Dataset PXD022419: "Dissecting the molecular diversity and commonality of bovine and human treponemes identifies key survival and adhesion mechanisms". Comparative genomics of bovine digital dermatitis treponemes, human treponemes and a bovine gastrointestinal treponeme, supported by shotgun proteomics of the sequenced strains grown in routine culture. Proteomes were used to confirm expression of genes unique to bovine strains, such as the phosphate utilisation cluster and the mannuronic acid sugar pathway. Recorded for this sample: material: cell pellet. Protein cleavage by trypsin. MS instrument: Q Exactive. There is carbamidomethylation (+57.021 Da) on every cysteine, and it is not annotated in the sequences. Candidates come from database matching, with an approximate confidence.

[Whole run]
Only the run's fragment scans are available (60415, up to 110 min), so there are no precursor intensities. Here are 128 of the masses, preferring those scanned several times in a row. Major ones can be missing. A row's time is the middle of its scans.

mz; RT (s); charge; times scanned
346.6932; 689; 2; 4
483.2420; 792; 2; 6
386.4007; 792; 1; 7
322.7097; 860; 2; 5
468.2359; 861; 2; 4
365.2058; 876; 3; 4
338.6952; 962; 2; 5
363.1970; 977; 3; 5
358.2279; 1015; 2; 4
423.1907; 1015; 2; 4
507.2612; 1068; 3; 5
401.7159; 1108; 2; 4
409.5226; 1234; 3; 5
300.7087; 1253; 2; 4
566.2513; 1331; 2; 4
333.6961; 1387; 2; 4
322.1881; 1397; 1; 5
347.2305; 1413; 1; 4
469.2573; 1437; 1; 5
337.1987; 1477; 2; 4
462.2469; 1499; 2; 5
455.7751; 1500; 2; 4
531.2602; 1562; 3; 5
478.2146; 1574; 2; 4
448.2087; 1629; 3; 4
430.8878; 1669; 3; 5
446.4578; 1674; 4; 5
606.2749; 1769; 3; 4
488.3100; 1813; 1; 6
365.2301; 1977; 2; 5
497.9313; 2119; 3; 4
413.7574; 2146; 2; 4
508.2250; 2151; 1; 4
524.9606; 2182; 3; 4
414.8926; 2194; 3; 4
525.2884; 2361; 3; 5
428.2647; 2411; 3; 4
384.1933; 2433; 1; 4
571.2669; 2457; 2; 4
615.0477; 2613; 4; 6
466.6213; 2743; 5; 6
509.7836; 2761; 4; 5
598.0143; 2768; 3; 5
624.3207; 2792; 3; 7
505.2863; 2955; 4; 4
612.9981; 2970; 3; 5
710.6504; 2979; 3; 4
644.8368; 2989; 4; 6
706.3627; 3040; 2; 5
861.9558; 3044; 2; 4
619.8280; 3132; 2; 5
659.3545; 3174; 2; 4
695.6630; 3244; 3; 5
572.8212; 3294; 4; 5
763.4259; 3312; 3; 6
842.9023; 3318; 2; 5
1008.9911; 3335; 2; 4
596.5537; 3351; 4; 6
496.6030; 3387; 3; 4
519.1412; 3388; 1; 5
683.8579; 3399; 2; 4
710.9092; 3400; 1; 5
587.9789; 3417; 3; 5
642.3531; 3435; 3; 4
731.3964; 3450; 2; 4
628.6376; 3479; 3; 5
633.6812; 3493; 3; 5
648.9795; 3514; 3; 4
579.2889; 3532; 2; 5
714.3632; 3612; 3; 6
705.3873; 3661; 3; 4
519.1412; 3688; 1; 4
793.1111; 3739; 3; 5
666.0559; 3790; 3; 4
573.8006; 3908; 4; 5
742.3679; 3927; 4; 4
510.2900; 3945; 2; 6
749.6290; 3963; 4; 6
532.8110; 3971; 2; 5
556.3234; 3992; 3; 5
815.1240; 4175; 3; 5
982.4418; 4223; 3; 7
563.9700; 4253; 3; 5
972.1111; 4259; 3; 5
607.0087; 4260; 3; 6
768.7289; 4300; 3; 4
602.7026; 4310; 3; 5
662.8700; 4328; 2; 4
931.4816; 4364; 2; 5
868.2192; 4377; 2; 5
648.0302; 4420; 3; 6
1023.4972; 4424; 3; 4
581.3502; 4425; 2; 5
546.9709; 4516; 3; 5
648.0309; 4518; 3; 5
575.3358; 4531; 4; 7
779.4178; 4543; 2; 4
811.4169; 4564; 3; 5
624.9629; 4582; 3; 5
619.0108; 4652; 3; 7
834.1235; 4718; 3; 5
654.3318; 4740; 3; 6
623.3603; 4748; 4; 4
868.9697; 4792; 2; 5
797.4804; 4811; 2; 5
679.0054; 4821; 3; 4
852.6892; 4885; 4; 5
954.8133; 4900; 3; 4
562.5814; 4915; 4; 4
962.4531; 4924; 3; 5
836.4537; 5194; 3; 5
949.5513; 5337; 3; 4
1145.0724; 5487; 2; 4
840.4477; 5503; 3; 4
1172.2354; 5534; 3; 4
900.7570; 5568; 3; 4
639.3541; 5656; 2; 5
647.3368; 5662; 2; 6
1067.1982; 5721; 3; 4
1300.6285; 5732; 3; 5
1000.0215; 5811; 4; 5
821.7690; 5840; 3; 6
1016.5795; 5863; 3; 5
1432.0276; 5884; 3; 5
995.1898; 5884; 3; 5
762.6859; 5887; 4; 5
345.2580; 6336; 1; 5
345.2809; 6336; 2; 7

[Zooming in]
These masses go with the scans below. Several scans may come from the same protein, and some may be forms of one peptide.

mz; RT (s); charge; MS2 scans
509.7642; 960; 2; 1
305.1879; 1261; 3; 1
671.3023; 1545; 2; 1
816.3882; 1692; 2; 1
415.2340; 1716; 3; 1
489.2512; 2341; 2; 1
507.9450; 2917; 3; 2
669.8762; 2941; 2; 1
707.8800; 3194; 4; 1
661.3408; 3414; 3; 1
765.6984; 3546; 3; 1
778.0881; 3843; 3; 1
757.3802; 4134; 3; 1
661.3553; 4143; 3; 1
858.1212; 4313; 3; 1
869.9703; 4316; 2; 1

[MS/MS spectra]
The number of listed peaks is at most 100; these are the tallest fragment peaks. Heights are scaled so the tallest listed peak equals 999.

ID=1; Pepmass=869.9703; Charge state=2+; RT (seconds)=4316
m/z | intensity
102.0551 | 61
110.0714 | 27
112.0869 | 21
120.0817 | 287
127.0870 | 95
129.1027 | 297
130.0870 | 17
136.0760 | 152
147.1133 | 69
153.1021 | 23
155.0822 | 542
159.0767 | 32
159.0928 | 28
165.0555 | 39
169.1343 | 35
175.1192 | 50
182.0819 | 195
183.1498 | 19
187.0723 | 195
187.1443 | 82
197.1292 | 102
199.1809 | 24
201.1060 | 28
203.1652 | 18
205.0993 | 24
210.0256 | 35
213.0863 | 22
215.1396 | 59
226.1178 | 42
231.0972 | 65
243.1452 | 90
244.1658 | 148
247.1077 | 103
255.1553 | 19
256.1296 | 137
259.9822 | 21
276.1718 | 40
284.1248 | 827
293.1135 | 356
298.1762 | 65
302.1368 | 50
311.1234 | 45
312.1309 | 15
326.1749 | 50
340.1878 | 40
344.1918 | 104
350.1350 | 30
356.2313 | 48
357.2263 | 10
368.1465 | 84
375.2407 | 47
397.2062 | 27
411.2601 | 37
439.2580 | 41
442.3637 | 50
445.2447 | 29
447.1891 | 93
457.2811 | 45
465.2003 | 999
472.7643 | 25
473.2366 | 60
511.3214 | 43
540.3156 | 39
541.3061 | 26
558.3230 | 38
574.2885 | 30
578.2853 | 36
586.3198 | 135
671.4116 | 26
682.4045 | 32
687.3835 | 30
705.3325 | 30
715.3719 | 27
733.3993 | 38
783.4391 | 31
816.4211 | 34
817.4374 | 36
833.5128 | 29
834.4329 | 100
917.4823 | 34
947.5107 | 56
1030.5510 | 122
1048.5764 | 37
Call: NKTEIFTITLLPGEY
Reliability: very high
Peak labels:
ion	m/z
y4	465.2003
internal-PGE	284.1248
internal-PG	155.0822
y2-H2O	293.1135
Imm-F	120.0817
internal-GE	187.0723
y1	182.0819
Imm-Y	136.0760
b5	586.3198
b9-H2O	1030.5510
b3	344.1918
internal-TI-H2O	197.1292
b7	834.4329
internal-PG-CO	127.0870
y4-H2O	447.1891
b2	243.1452
y3	368.1465
internal-TI-CO	187.1443
internal-TE	231.0972
Imm-E	102.0551
b4	473.2366
internal-TI	215.1396
b8	947.5107
y2	311.1234
b2-NH3	226.1178
a5	558.3230
b6	733.3993
b9	1048.5764
y5	578.2853
b7-H2O	816.4211
internal-GE-CO	159.0767
y3-H2O	350.1350
a4	445.2447
b6-H2O	715.3719
internal-LPGE	397.2062
internal-TE-H2O	213.0863

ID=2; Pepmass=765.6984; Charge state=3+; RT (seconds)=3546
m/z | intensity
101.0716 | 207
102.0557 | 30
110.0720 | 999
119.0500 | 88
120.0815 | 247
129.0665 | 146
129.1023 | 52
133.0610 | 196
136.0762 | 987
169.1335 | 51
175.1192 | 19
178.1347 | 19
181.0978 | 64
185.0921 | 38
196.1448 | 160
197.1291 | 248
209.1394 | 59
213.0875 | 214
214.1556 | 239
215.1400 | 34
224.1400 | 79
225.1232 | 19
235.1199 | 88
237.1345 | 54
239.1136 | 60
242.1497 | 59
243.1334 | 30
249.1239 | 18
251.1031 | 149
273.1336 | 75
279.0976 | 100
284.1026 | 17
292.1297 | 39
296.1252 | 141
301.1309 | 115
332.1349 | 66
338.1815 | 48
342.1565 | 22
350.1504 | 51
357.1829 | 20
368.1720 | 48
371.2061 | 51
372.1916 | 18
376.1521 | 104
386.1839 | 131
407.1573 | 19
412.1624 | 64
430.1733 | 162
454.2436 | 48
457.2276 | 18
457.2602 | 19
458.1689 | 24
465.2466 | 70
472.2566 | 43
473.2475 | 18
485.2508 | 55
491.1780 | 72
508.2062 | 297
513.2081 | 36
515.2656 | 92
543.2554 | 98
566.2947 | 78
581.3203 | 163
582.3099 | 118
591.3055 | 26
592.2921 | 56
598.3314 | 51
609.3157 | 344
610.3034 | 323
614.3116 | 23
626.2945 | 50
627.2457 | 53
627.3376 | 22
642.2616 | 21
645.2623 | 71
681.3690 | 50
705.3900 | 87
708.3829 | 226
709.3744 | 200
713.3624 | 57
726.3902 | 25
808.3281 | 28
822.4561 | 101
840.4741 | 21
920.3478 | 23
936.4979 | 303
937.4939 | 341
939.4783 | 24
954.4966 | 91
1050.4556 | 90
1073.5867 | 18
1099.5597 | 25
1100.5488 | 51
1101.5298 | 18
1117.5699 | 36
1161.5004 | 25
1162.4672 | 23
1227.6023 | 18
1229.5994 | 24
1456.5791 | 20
Call: QIFTHVIDYQLEYHPDYN
Reliability: very high
Peak labels:
ion	m/z
Imm-H	110.0720
Imm-Y	136.0762
b5-H2O	609.3157
b8-NH3	937.4939
b5-NH3	610.3034
b8-H2O	936.4979
y4	508.2062
Imm-F	120.0815
a2	214.1556
b6-H2O	708.3829
internal-PD	213.0875
a1	101.0716
b6-NH3	709.3744
y1	133.0610
internal-EYH	430.1733
y2	296.1252
internal-FTH	386.1839
internal-YH	301.1309
internal-PDY	376.1521
b7-NH3	822.4561
y2-NH3	279.0976
internal-LEYH	543.2554
b8	954.4966
y8	1050.4556
internal-HP	235.1199
b2-H2O	224.1400
internal-YH-CO	273.1336
y4-NH3	491.1780
y5	645.2623
internal-HVID	465.2466
internal-EYH-H2O	412.1624
internal-TH	239.1136
b2	242.1497
internal-HV-CO	209.1394
internal-FTHV	485.2508
internal-HV	237.1345
y5-H2O	627.2457
b3-H2O	371.2061
b9-NH3	1100.5488
internal-FTH-H2O	368.1720
internal-THV	338.1815
b4-H2O	472.2566
internal-YQ	292.1297
internal-PD-CO	185.0921
b9	1117.5699
internal-YHPD	513.2081
internal-LE-CO	215.1400
internal-LE	243.1334
Imm-E	102.0557
y6	808.3281
b9-H2O	1099.5597
b6	726.3902
y9-NH3	1161.5004
y7-NH3	920.3478
b10-H2O 2+	614.3116
internal-DYQ	407.1573
b2-NH3	225.1232
b10-H2O	1227.6023
b4-NH3	473.2475
internal-FT	249.1239
b3-NH3	372.1916

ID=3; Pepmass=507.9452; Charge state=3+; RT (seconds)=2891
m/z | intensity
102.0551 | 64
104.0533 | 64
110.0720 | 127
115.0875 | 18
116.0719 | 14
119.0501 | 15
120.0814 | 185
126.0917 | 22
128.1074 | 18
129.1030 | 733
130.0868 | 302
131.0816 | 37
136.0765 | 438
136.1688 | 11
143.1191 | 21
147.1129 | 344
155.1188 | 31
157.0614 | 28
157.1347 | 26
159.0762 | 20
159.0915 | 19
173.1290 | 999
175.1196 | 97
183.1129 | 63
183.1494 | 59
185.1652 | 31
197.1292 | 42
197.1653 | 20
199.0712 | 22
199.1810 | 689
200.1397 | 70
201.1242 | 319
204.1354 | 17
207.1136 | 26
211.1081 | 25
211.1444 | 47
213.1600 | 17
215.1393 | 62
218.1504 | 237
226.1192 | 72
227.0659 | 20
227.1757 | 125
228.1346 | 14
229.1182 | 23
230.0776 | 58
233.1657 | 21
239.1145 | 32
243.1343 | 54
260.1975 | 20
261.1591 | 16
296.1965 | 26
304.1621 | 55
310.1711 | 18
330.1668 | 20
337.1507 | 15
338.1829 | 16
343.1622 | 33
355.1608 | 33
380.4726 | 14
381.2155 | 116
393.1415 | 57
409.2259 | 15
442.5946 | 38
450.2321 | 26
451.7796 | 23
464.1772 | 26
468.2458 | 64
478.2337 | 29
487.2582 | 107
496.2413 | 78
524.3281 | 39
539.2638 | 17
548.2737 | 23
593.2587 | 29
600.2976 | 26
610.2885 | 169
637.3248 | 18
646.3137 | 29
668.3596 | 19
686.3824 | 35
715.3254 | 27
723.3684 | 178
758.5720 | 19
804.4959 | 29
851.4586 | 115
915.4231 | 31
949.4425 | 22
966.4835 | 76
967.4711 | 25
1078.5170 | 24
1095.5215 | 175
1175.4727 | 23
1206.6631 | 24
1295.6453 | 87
Call: LLSLEDKINDYAK
Reliability: very high
Peak labels:
ion	m/z
y1-H2O	129.1030
a2	199.1810
Imm-Y	136.0765
y1	147.1129
y2-NH3	201.1242
y1-NH3	130.0868
y2	218.1504
y6	723.3684
y9	1095.5215
y5	610.2885
b2	227.1757
y3	381.2155
y7	851.4586
y11	1295.6453
y4	496.2413
y8	966.4835
y2-H2O	200.1397
Imm-E	102.0551
internal-LE-CO	215.1393
internal-ND	230.0776
internal-NDY	393.1415
internal-LE	243.1343
internal-IND	343.1622
y5-NH3	593.2587
y4-H2O	478.2337
internal-NDYA	464.1772
b3-H2O	296.1965
y9-NH3	1078.5170
y9 2+	548.2737
internal-SLE	330.1668
y9-H2O 2+	539.2638
internal-IN	228.1346

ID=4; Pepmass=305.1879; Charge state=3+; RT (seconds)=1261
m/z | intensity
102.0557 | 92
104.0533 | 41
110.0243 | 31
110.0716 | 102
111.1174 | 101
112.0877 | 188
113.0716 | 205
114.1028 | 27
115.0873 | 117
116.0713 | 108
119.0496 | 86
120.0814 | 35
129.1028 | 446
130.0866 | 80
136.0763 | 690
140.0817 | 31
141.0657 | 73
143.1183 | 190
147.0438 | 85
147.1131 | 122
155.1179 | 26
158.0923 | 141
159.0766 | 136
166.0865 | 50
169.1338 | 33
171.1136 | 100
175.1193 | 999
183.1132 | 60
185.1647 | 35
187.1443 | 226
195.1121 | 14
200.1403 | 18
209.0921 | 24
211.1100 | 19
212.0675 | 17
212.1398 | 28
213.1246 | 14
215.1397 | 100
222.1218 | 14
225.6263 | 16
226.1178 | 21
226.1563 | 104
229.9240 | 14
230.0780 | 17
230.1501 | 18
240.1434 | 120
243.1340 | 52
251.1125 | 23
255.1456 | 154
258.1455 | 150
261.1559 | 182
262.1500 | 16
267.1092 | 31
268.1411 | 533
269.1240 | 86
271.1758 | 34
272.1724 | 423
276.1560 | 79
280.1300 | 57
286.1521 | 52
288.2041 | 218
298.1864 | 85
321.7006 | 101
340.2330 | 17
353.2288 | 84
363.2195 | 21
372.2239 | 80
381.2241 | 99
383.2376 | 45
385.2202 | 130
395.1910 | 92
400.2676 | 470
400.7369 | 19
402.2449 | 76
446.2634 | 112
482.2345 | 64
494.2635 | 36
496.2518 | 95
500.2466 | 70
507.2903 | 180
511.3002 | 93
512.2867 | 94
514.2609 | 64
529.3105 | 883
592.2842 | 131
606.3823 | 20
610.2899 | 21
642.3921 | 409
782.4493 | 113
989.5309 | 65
Call: LGTLEKPR
Reliability: very high
Peak labels:
ion	m/z
y1	175.1193
y4	529.3105
y3	400.2676
y2	272.1724
b6	642.3921
a2	143.1183
Imm-R-NH3	112.0877
y2-NH3	255.1456
y1-NH3	158.0923
y7-H2O	782.4493
b6 2+	321.7006
b2	171.1136
y4-NH3	512.2867
y4-H2O	511.3002
Imm-E	102.0557
y6 2+	372.2239
y3-NH3	383.2376
y6-H2O 2+	363.2195
y7 2+	400.7369

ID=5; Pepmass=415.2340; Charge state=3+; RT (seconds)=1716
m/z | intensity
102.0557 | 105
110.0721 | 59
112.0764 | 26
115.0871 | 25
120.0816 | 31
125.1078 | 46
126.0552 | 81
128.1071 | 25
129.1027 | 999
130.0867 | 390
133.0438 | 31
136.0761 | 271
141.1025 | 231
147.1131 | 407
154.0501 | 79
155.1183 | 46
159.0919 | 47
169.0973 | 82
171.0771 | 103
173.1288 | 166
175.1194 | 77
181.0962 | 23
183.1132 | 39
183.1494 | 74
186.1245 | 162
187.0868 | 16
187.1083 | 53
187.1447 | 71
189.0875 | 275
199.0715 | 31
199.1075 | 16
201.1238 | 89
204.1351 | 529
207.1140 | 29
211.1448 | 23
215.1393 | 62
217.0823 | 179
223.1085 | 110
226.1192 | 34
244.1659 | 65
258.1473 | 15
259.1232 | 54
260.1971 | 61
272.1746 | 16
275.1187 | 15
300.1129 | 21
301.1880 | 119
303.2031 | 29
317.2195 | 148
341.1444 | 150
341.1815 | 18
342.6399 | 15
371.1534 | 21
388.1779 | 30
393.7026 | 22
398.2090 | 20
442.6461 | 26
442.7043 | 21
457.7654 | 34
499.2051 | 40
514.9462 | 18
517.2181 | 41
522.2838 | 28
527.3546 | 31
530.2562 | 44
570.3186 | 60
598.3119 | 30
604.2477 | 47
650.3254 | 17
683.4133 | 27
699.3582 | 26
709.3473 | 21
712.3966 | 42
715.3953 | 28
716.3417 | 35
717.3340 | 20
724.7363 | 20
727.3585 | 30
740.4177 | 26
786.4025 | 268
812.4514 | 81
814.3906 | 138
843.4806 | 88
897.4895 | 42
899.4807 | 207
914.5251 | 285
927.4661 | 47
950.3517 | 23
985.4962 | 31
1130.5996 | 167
Call: LSEACRPILGK
Reliability: very high
Peak labels:
ion	m/z
y1-H2O	129.1027
y2	204.1351
y1	147.1131
y1-NH3	130.0867
y8	914.5251
a8	899.4807
y10	1130.5996
a2	173.1288
y2-H2O	186.1245
y3	317.2195
b7	814.3906
Imm-E	102.0557
b2	201.1238
y7	843.4806
y2-NH3	187.1083
b8	927.4661
y8-NH3	897.4895
internal-EACR	517.2181
b2-H2O	183.1132
y8 2+	457.7654
y5	527.3546
Imm-C(cam)	133.0438
internal-ACR	388.1779
y9 2+	522.2838
b6	717.3340

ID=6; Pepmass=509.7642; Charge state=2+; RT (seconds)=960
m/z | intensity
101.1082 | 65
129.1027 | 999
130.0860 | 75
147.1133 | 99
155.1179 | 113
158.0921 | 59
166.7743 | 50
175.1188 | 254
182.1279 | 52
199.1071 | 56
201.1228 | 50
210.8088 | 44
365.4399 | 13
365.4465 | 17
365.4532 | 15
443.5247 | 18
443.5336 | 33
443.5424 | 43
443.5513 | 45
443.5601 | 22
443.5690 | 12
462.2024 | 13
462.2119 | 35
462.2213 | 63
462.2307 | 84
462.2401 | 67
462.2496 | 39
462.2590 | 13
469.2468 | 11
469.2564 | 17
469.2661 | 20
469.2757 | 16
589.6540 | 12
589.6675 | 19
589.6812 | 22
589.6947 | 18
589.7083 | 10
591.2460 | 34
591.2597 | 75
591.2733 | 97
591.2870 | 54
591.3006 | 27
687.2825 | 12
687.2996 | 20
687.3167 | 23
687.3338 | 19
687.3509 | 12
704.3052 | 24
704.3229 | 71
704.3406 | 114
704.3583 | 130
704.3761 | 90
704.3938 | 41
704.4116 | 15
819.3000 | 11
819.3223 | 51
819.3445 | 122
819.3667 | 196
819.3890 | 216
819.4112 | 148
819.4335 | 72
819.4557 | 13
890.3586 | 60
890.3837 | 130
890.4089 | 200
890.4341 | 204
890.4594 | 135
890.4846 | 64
Call: KADIESAER
Reliability: very high
Peak labels:
ion	m/z
y1	175.1188
y7	819.3890
y6	704.3583
y5	591.2733
y4	462.2307
a1	101.1082
y1-NH3	158.0921
b2-H2O	182.1279
y6-NH3	687.3338

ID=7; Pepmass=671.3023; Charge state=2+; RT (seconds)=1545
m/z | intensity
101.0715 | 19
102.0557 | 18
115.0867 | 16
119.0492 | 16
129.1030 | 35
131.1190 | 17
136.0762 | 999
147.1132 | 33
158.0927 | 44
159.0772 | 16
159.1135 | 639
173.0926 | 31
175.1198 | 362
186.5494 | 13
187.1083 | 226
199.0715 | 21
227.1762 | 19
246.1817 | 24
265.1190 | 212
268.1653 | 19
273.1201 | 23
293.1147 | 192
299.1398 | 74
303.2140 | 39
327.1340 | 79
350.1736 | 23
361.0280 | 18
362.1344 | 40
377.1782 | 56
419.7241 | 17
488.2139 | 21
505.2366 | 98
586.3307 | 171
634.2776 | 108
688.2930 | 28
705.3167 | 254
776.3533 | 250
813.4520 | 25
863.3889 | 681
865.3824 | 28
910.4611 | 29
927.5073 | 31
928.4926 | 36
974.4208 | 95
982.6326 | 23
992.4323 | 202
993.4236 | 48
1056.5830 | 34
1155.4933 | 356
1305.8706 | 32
Call: SVYESAAEQSDR
Reliability: very high
Peak labels:
ion	m/z
Imm-Y	136.0762
y8	863.3889
a2	159.1135
y1	175.1198
y10	1155.4933
y6	705.3167
y7	776.3533
b2	187.1083
internal-YE-CO	265.1190
y9	992.4323
internal-YE	293.1147
y5	634.2776
y4	505.2366
y9-H2O	974.4208
y3	377.1782
y1-NH3	158.0927
y6-NH3	688.2930
b3	350.1736
y2-NH3	273.1201
y4-NH3	488.2139
Imm-Q	101.0715
Imm-E	102.0557
internal-SA	159.0772

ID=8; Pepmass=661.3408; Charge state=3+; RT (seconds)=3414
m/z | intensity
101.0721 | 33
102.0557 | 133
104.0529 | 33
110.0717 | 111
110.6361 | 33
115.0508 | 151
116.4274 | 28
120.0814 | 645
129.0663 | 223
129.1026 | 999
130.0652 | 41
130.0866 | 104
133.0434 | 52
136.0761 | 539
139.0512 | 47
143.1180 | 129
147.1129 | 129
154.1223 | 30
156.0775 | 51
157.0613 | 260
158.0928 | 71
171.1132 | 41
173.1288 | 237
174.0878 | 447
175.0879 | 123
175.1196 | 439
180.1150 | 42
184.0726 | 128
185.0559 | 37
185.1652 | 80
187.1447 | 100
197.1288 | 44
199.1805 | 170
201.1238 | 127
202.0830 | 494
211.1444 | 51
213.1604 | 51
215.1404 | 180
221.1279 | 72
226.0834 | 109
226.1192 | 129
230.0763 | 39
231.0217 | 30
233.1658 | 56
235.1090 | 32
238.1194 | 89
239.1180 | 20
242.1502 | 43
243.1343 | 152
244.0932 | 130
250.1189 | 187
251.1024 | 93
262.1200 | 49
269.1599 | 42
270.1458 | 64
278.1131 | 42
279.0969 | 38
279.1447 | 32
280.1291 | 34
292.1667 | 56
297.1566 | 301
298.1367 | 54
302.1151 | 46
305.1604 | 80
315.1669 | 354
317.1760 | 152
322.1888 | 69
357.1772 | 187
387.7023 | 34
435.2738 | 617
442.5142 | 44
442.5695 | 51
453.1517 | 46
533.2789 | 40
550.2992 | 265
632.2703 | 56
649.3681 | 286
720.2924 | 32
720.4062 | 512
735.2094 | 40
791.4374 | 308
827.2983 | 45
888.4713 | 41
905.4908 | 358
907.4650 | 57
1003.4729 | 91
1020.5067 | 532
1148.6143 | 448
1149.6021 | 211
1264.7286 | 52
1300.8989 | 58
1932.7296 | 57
Call: NSIIENYKDNAAVDIFR
Reliability: very high
Peak labels:
ion	m/z
Imm-F	120.0814
y3	435.2738
Imm-Y	136.0761
y9	1020.5067
y6	720.4062
b2	202.0830
y10	1148.6143
a2	174.0878
y1	175.1196
y8	905.4908
b3	315.1669
y7	791.4374
b3-H2O	297.1566
y5	649.3681
y4	550.2992
internal-SI-CO	173.1288
internal-NY-CO	250.1189
internal-IEN	357.1772
internal-IE-CO	215.1404
internal-IE	243.1343
Imm-E	102.0557
internal-EN	244.0932
internal-AV-CO	143.1180
b2-H2O	184.0726
internal-SI	201.1238
internal-EN-H2O	226.0834
y2-NH3	305.1604
y1-NH3	158.0928
y2	322.1888
internal-YK	292.1667
b3-NH3	298.1367
internal-AAV	242.1502
internal-NY	278.1131
internal-AV	171.1132
y4-NH3	533.2789
internal-DN	230.0763
b2-NH3	185.0559

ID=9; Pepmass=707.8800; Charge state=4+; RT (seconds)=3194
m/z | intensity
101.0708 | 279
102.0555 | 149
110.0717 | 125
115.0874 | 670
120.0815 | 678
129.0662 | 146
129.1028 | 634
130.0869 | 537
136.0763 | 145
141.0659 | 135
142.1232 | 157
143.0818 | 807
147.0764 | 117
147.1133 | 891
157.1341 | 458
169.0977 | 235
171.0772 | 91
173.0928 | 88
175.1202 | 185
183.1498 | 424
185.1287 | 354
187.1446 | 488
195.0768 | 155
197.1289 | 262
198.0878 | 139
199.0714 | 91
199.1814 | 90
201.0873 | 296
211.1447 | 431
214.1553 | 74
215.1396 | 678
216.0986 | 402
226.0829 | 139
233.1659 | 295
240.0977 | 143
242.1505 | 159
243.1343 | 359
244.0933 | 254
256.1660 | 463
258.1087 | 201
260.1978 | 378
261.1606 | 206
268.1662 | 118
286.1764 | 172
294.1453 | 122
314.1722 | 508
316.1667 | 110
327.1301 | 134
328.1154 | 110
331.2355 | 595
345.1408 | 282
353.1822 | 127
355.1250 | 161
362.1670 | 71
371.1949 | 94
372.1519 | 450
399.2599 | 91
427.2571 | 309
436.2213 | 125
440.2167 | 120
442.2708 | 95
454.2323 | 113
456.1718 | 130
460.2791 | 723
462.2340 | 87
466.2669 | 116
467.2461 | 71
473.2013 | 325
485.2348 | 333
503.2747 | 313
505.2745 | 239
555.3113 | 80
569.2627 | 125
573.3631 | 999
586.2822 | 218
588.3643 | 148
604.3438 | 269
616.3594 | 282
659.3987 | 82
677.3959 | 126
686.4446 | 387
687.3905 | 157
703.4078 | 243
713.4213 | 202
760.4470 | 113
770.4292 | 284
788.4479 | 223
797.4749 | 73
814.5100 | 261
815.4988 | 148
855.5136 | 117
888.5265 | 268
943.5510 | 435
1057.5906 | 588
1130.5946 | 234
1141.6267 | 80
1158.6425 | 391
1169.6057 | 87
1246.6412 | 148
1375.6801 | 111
Call: RAFQLATINDPILEENDGKVVSTAAR
Reliability: high
Peak labels:
ion	m/z
Imm-F	120.0815
b4-H2O 2+	243.1343
b4	503.2747
b7-H2O	770.4292
b5	616.3594
Imm-Q	101.0708
y6	604.3438
y9	888.5265
y7	703.4078
y5	505.2745
b10	1130.5946
b7	788.4479
y1	175.1202
b6	687.3905
Imm-E	102.0555
a5	588.3643
y12	1246.6412
a7	760.4470
y13	1375.6801
a6	659.3987
Likely also present: AALTNEQIIEAIK [z=2] - b2 143.0818, y1 147.1133, b3 256.1660, y2 260.1978, y3 331.2355, y4 460.2791, y5 573.3631, y6 686.4446, y7 814.5100, y8 943.5510, y9 1057.5906, y10 1158.6425

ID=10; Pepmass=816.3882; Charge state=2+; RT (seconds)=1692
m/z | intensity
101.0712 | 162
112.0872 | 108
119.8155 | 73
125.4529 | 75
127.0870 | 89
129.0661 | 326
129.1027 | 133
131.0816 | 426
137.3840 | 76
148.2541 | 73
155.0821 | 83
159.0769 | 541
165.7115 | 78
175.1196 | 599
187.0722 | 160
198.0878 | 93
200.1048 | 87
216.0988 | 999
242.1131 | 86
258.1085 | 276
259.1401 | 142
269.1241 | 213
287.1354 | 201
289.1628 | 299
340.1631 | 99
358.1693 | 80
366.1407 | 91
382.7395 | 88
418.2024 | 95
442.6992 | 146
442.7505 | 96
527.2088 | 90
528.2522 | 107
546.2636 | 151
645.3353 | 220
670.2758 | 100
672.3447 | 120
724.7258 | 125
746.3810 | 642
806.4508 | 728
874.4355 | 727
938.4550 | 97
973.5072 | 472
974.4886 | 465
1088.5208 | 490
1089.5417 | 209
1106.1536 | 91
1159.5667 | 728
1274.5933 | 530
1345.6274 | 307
Call: SAGAADADVQTVQENR
Reliability: very high
Peak labels:
ion	m/z
b3	216.0988
y10	1159.5667
y7	874.4355
y6	746.3810
y1	175.1196
b2	159.0769
y11	1274.5933
y9	1088.5208
y8	973.5072
a2	131.0816
internal-AG	129.0661
y12	1345.6274
y2	289.1628
internal-QE	258.1085
y5	645.3353
b4-H2O	269.1241
b4	287.1354
Imm-Q	101.0712
internal-AD	187.0722
y4	546.2636
a4	259.1401
Imm-R-NH3	112.0872
y4-H2O	528.2522
b5-H2O	340.1631
y3	418.2024
b3-H2O	198.0878
internal-AGA	200.1048
b5	358.1693

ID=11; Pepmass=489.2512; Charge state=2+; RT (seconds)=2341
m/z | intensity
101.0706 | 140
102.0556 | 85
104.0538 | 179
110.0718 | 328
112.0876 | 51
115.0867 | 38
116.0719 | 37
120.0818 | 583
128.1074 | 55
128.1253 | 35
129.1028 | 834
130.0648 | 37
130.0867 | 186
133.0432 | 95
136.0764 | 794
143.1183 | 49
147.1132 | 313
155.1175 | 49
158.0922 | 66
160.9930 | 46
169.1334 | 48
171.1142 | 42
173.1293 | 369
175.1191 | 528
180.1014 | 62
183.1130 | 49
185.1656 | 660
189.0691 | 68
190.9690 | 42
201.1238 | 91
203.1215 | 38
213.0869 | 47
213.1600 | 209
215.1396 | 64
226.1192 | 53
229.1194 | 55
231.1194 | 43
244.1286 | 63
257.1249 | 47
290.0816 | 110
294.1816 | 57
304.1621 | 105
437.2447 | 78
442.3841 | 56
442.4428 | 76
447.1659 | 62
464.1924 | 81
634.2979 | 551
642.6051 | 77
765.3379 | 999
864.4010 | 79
Call: LVMGICER
Reliability: very high
Peak labels:
ion	m/z
y6	765.3379
a2	185.1656
y5	634.2979
y1	175.1191
b2	213.1600
Imm-M	104.0538
y2	304.1621
Imm-C(cam)	133.0432
Imm-E	102.0556
y3	464.1924
y7	864.4010
y1-NH3	158.0922
y3-NH3	447.1659
Imm-R-NH3	112.0876

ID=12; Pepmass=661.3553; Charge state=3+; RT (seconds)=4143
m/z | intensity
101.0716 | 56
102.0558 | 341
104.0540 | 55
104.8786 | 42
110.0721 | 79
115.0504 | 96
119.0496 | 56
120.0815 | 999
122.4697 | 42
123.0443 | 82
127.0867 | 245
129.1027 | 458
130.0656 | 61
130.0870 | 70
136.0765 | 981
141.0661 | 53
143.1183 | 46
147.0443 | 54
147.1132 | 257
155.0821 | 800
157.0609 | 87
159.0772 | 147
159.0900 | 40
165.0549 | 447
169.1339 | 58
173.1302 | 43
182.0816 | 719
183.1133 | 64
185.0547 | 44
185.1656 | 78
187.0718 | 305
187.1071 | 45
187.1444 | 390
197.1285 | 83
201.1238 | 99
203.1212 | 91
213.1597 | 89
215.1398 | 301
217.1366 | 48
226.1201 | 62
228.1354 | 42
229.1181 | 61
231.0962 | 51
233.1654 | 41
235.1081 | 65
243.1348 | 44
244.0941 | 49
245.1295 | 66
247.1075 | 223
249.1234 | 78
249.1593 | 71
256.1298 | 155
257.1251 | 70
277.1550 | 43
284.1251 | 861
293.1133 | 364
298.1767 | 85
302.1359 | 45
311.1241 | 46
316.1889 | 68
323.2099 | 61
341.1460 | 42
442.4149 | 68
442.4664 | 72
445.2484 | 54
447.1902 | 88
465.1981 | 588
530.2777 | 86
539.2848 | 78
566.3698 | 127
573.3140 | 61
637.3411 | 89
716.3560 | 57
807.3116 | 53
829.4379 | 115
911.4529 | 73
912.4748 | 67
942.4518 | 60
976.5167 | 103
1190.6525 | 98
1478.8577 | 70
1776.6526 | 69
Relative to scan 1, the neutral mass is about 243.12 Da heavier. Shared peaks include scan 1's y1, y2 and y4. Moved by the same mass: scan 1's b4 to 716.3560 (b6 here), b5 to 829.4379 (b7 here), b6 to 976.5167 (b8 here), b8 to 1190.6525 (b10 here).
Call: DKNKTEIFTITLLPGEY
Reliability: high
Peak labels:
ion	m/z
Imm-F	120.0815
Imm-Y	136.0765
internal-PGE	284.1251
y1	182.0816
y4	465.1981
y2-H2O	293.1133
Imm-E	102.0558
b7	829.4379
b8	976.5167
b10	1190.6525
b11-H2O 2+	637.3411
y4-H2O	447.1902
b9-H2O 2+	530.2777
internal-TIT-H2O	298.1767
b9 2+	539.2848
internal-TIT	316.1889
b2-H2O	226.1201
b6	716.3560
y2	311.1241
b3-NH3	341.1460

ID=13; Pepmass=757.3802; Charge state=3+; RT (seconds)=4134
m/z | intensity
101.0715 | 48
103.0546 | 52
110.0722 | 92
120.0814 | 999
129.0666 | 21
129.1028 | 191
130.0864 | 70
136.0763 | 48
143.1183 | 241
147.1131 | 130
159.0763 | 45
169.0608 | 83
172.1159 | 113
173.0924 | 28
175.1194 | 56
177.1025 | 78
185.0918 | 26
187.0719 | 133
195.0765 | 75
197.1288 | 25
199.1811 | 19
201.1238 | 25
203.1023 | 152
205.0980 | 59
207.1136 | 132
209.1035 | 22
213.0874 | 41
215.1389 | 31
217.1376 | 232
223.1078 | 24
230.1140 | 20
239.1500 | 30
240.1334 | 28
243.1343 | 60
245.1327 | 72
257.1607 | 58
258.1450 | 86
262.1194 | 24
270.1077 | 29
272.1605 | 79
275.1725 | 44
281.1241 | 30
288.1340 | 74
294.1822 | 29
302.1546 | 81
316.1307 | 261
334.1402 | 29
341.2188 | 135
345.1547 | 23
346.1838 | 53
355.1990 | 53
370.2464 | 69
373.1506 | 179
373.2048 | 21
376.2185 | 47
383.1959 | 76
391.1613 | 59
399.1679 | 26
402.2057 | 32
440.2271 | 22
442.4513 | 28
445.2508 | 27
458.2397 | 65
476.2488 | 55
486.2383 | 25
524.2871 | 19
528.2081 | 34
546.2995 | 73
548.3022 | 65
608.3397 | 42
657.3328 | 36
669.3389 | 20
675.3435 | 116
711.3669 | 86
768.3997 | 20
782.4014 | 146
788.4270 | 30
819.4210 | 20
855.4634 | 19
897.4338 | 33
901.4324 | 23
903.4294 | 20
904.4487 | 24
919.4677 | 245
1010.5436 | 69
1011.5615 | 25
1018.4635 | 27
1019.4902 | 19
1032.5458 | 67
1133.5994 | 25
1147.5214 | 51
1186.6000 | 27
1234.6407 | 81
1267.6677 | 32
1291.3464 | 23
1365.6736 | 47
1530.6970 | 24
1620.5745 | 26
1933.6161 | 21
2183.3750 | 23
Call: KQIPWDELLEDDIETVGNR
Reliability: high
Peak labels:
ion	m/z
y6	675.3435
b10-H2O	1234.6407
y5	546.2995
b8	1010.5436
b3	370.2464
b2	257.1607
y1	175.1194
y3	346.1838
y10	1147.5214
Imm-Q	101.0715
y6-H2O	657.3328
b7	897.4338
y7	788.4270
b2-H2O	239.1500
b2-NH3	240.1334
y4	445.2508
b15-H2O 2+	904.4487
b7-H2O 2+	440.2271
b6	768.3997
Likely also present: EGFGIETGLMTTIHAYTATQK [z=3] - y1 147.1131, b2 187.0719, y2 275.1725, b3 334.1402, y3 376.2185, b4 391.1613, y5 548.3022, y6 711.3669, y7 782.4014, y8 919.4677, y9 1032.5458, y10 1133.5994

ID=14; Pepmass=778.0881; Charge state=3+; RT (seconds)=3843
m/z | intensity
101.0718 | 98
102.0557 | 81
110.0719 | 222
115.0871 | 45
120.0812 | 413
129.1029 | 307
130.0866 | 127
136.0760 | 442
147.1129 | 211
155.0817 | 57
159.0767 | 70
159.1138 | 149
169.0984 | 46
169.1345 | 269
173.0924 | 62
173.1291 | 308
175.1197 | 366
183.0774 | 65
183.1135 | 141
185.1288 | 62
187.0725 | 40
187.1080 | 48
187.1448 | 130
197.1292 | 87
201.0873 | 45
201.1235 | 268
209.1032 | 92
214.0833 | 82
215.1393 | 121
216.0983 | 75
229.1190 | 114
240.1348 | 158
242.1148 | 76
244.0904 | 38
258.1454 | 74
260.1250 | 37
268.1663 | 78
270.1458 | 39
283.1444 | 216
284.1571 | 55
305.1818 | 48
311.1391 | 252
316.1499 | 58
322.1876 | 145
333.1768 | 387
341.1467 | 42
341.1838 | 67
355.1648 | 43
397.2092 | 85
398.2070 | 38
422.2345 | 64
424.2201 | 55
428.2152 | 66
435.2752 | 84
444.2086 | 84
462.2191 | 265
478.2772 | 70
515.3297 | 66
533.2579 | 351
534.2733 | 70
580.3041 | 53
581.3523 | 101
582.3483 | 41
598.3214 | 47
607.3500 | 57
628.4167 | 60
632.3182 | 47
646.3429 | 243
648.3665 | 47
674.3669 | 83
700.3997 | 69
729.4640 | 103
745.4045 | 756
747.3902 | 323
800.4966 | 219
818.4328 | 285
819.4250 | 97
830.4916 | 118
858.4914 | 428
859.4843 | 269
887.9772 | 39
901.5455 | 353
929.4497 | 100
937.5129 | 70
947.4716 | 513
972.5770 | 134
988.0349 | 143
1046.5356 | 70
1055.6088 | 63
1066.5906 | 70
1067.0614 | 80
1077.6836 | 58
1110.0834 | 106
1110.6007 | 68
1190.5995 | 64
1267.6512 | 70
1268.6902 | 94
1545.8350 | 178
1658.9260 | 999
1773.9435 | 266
Call: no confident match
Several fragments fit a peptide of similar m/z: FYIIHALPVSGSVEATLAEGEK [z=3] - y1 147.1129, b2 311.1391, y3 333.1768, b3 424.2201, y4 462.2191, y5 533.2579, y6 646.3429, b5 674.3669, b6 745.4045, y7 747.3902, b7 858.4914, y9 947.4716, y10 1046.5356

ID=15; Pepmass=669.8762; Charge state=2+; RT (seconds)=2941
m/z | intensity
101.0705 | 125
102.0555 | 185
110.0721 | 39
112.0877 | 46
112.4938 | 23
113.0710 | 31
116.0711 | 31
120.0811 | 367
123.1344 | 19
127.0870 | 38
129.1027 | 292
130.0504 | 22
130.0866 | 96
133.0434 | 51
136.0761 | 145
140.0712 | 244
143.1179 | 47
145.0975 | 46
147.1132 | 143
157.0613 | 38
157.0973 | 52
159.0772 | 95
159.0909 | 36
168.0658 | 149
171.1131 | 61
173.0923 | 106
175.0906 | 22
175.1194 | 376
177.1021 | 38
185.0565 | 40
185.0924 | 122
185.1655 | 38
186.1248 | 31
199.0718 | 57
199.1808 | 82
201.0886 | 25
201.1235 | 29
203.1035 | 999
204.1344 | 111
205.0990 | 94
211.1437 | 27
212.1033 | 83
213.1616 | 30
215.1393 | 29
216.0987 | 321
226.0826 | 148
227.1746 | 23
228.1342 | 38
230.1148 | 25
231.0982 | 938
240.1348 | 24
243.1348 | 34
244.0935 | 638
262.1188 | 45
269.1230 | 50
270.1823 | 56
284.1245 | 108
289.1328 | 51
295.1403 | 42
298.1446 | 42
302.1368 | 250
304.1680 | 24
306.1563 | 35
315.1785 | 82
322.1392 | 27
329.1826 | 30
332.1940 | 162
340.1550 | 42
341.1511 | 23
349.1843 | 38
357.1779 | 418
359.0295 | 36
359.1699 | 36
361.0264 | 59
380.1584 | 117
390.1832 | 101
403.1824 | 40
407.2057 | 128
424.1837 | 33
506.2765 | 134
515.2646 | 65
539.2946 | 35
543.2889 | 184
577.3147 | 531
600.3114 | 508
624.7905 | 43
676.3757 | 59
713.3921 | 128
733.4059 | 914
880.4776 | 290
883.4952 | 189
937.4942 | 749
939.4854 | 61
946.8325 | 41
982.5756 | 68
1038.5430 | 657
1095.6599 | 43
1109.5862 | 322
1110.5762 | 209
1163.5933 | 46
Call: NELVGLIGPNGAGK
Reliability: very high
Peak labels:
ion	m/z
b2	244.0935
y7	600.3114
b3	357.1779
a2	216.0987
y1-H2O	129.1027
y10	883.4952
Imm-E	102.0555
y6	543.2889
y4	332.1940
b2-H2O	226.0826
y1	147.1132
y8	713.3921
y2	204.1344
y1-NH3	130.0866
y11	982.5756
internal-LVG	270.1823
internal-GPN	269.1230
y12	1095.6599
b3-NH3	340.1550
y2-H2O	186.1248
a3	329.1826
Likely also present: TEATGFGVAVTMR [z=2] - y1 175.1194, b2 231.0982, b3 302.1368, b4 403.1824, y3 407.2057, y4 506.2765, y5 577.3147, y7 733.4059, y8 880.4776, y9 937.4942, y10 1038.5430, y11 1109.5862

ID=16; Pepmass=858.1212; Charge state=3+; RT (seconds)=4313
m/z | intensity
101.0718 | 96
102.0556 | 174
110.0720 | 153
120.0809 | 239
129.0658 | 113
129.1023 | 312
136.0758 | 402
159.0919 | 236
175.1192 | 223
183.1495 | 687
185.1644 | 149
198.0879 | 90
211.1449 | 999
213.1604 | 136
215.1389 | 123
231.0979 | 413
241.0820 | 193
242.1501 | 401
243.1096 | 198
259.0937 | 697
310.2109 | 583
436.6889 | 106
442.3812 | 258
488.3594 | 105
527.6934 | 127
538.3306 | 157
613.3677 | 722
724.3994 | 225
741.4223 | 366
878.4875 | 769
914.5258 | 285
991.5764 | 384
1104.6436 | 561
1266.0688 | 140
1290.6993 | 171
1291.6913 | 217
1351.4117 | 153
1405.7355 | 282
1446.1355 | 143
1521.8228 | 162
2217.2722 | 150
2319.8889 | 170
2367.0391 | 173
Call: EELQNMPLVLDADILHQPELVR
Reliability: high
Peak labels:
ion	m/z
internal-PL	211.1449
y7	878.4875
y5	613.3677
b2	259.0937
internal-PL-CO	183.1495
internal-PLV	310.2109
y9	1104.6436
a2	231.0979
internal-LQ	242.1501
y8	991.5764
y6	741.4223
y16 2+	914.5258
y12	1405.7355
y6-NH3	724.3994
y1	175.1192
internal-QN	243.1096
b2-H2O	241.0820
a1	102.0556
y11	1290.6993
Imm-H	110.0720
internal-LV-CO	185.1644
internal-LV	213.1604
Imm-Q	101.0718

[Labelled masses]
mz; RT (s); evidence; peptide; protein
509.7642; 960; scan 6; KADIESAER; nnrD
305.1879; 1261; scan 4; LGTLEKPR; BCCT family transporter (A0A0B7GQH4)
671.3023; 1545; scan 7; SVYESAAEQSDR; nnrD
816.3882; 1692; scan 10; SAGAADADVQTVQENR; nnrD
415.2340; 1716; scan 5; LSEACRPILGK; BCCT family transporter (A0A0B7GQH4)
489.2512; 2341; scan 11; LVMGICER; livG
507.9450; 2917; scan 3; LLSLEDKINDYAK; livG
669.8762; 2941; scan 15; NELVGLIGPNGAGK; livG
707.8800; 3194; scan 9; RAFQLATINDPILEENDGKVVSTAAR; rpoZ
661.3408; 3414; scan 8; NSIIENYKDNAAVDIFR; Lipoprotein (A0A0B7GUR7)
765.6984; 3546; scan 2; QIFTHVIDYQLEYHPDYN; rpoZ
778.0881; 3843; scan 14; no label; -
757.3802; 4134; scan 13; KQIPWDELLEDDIETVGNR; Uncharacterized protein (A0AAF1DBA3)
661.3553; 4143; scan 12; DKNKTEIFTITLLPGEY; Lipoprotein (A0A0B7GUR7)
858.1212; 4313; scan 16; EELQNMPLVLDADILHQPELVR; nnrD
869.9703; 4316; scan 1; NKTEIFTITLLPGEY; Lipoprotein (A0A0B7GUR7)

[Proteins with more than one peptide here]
- Scans 1, 8 and 12: 3 peptides of Lipoprotein (FUT82_08650, A0A0B7GUR7, Treponema phagedenis). These scans cover residues 102-118 and 130-146 of its 146 residues.
- Scans 2 and 9: 2 peptides of DNA-directed RNA polymerase subunit omega (rpoZ, A0A0B7GZ33, Treponema phagedenis). These scans cover residues 25-68 of its 68 residues.
- Scans 3, 11 and 15: 3 peptides of Leucine/isoleucine/valine transporter subunit ATP-binding component of ABC superfamily (livG, A0A0B7GW57, Treponema phagedenis). These scans cover residues 48-61, 162-174 and 238-245 of its 282 residues.
- Scans 4 and 5: 2 peptides of BCCT family transporter (FUT82_13855, A0A0B7GQH4, Treponema phagedenis). These scans cover residues 81-88 and 175-185 of its 519 residues.
- Scans 6, 7, 10 and 16: 4 peptides of Bifunctional NAD(P)H-hydrate repair enzyme (nnrD, A0AAE6M6G0, Treponema phagedenis). These scans cover residues 10-18, 212-223, 328-349 and 372-387 of its 496 residues.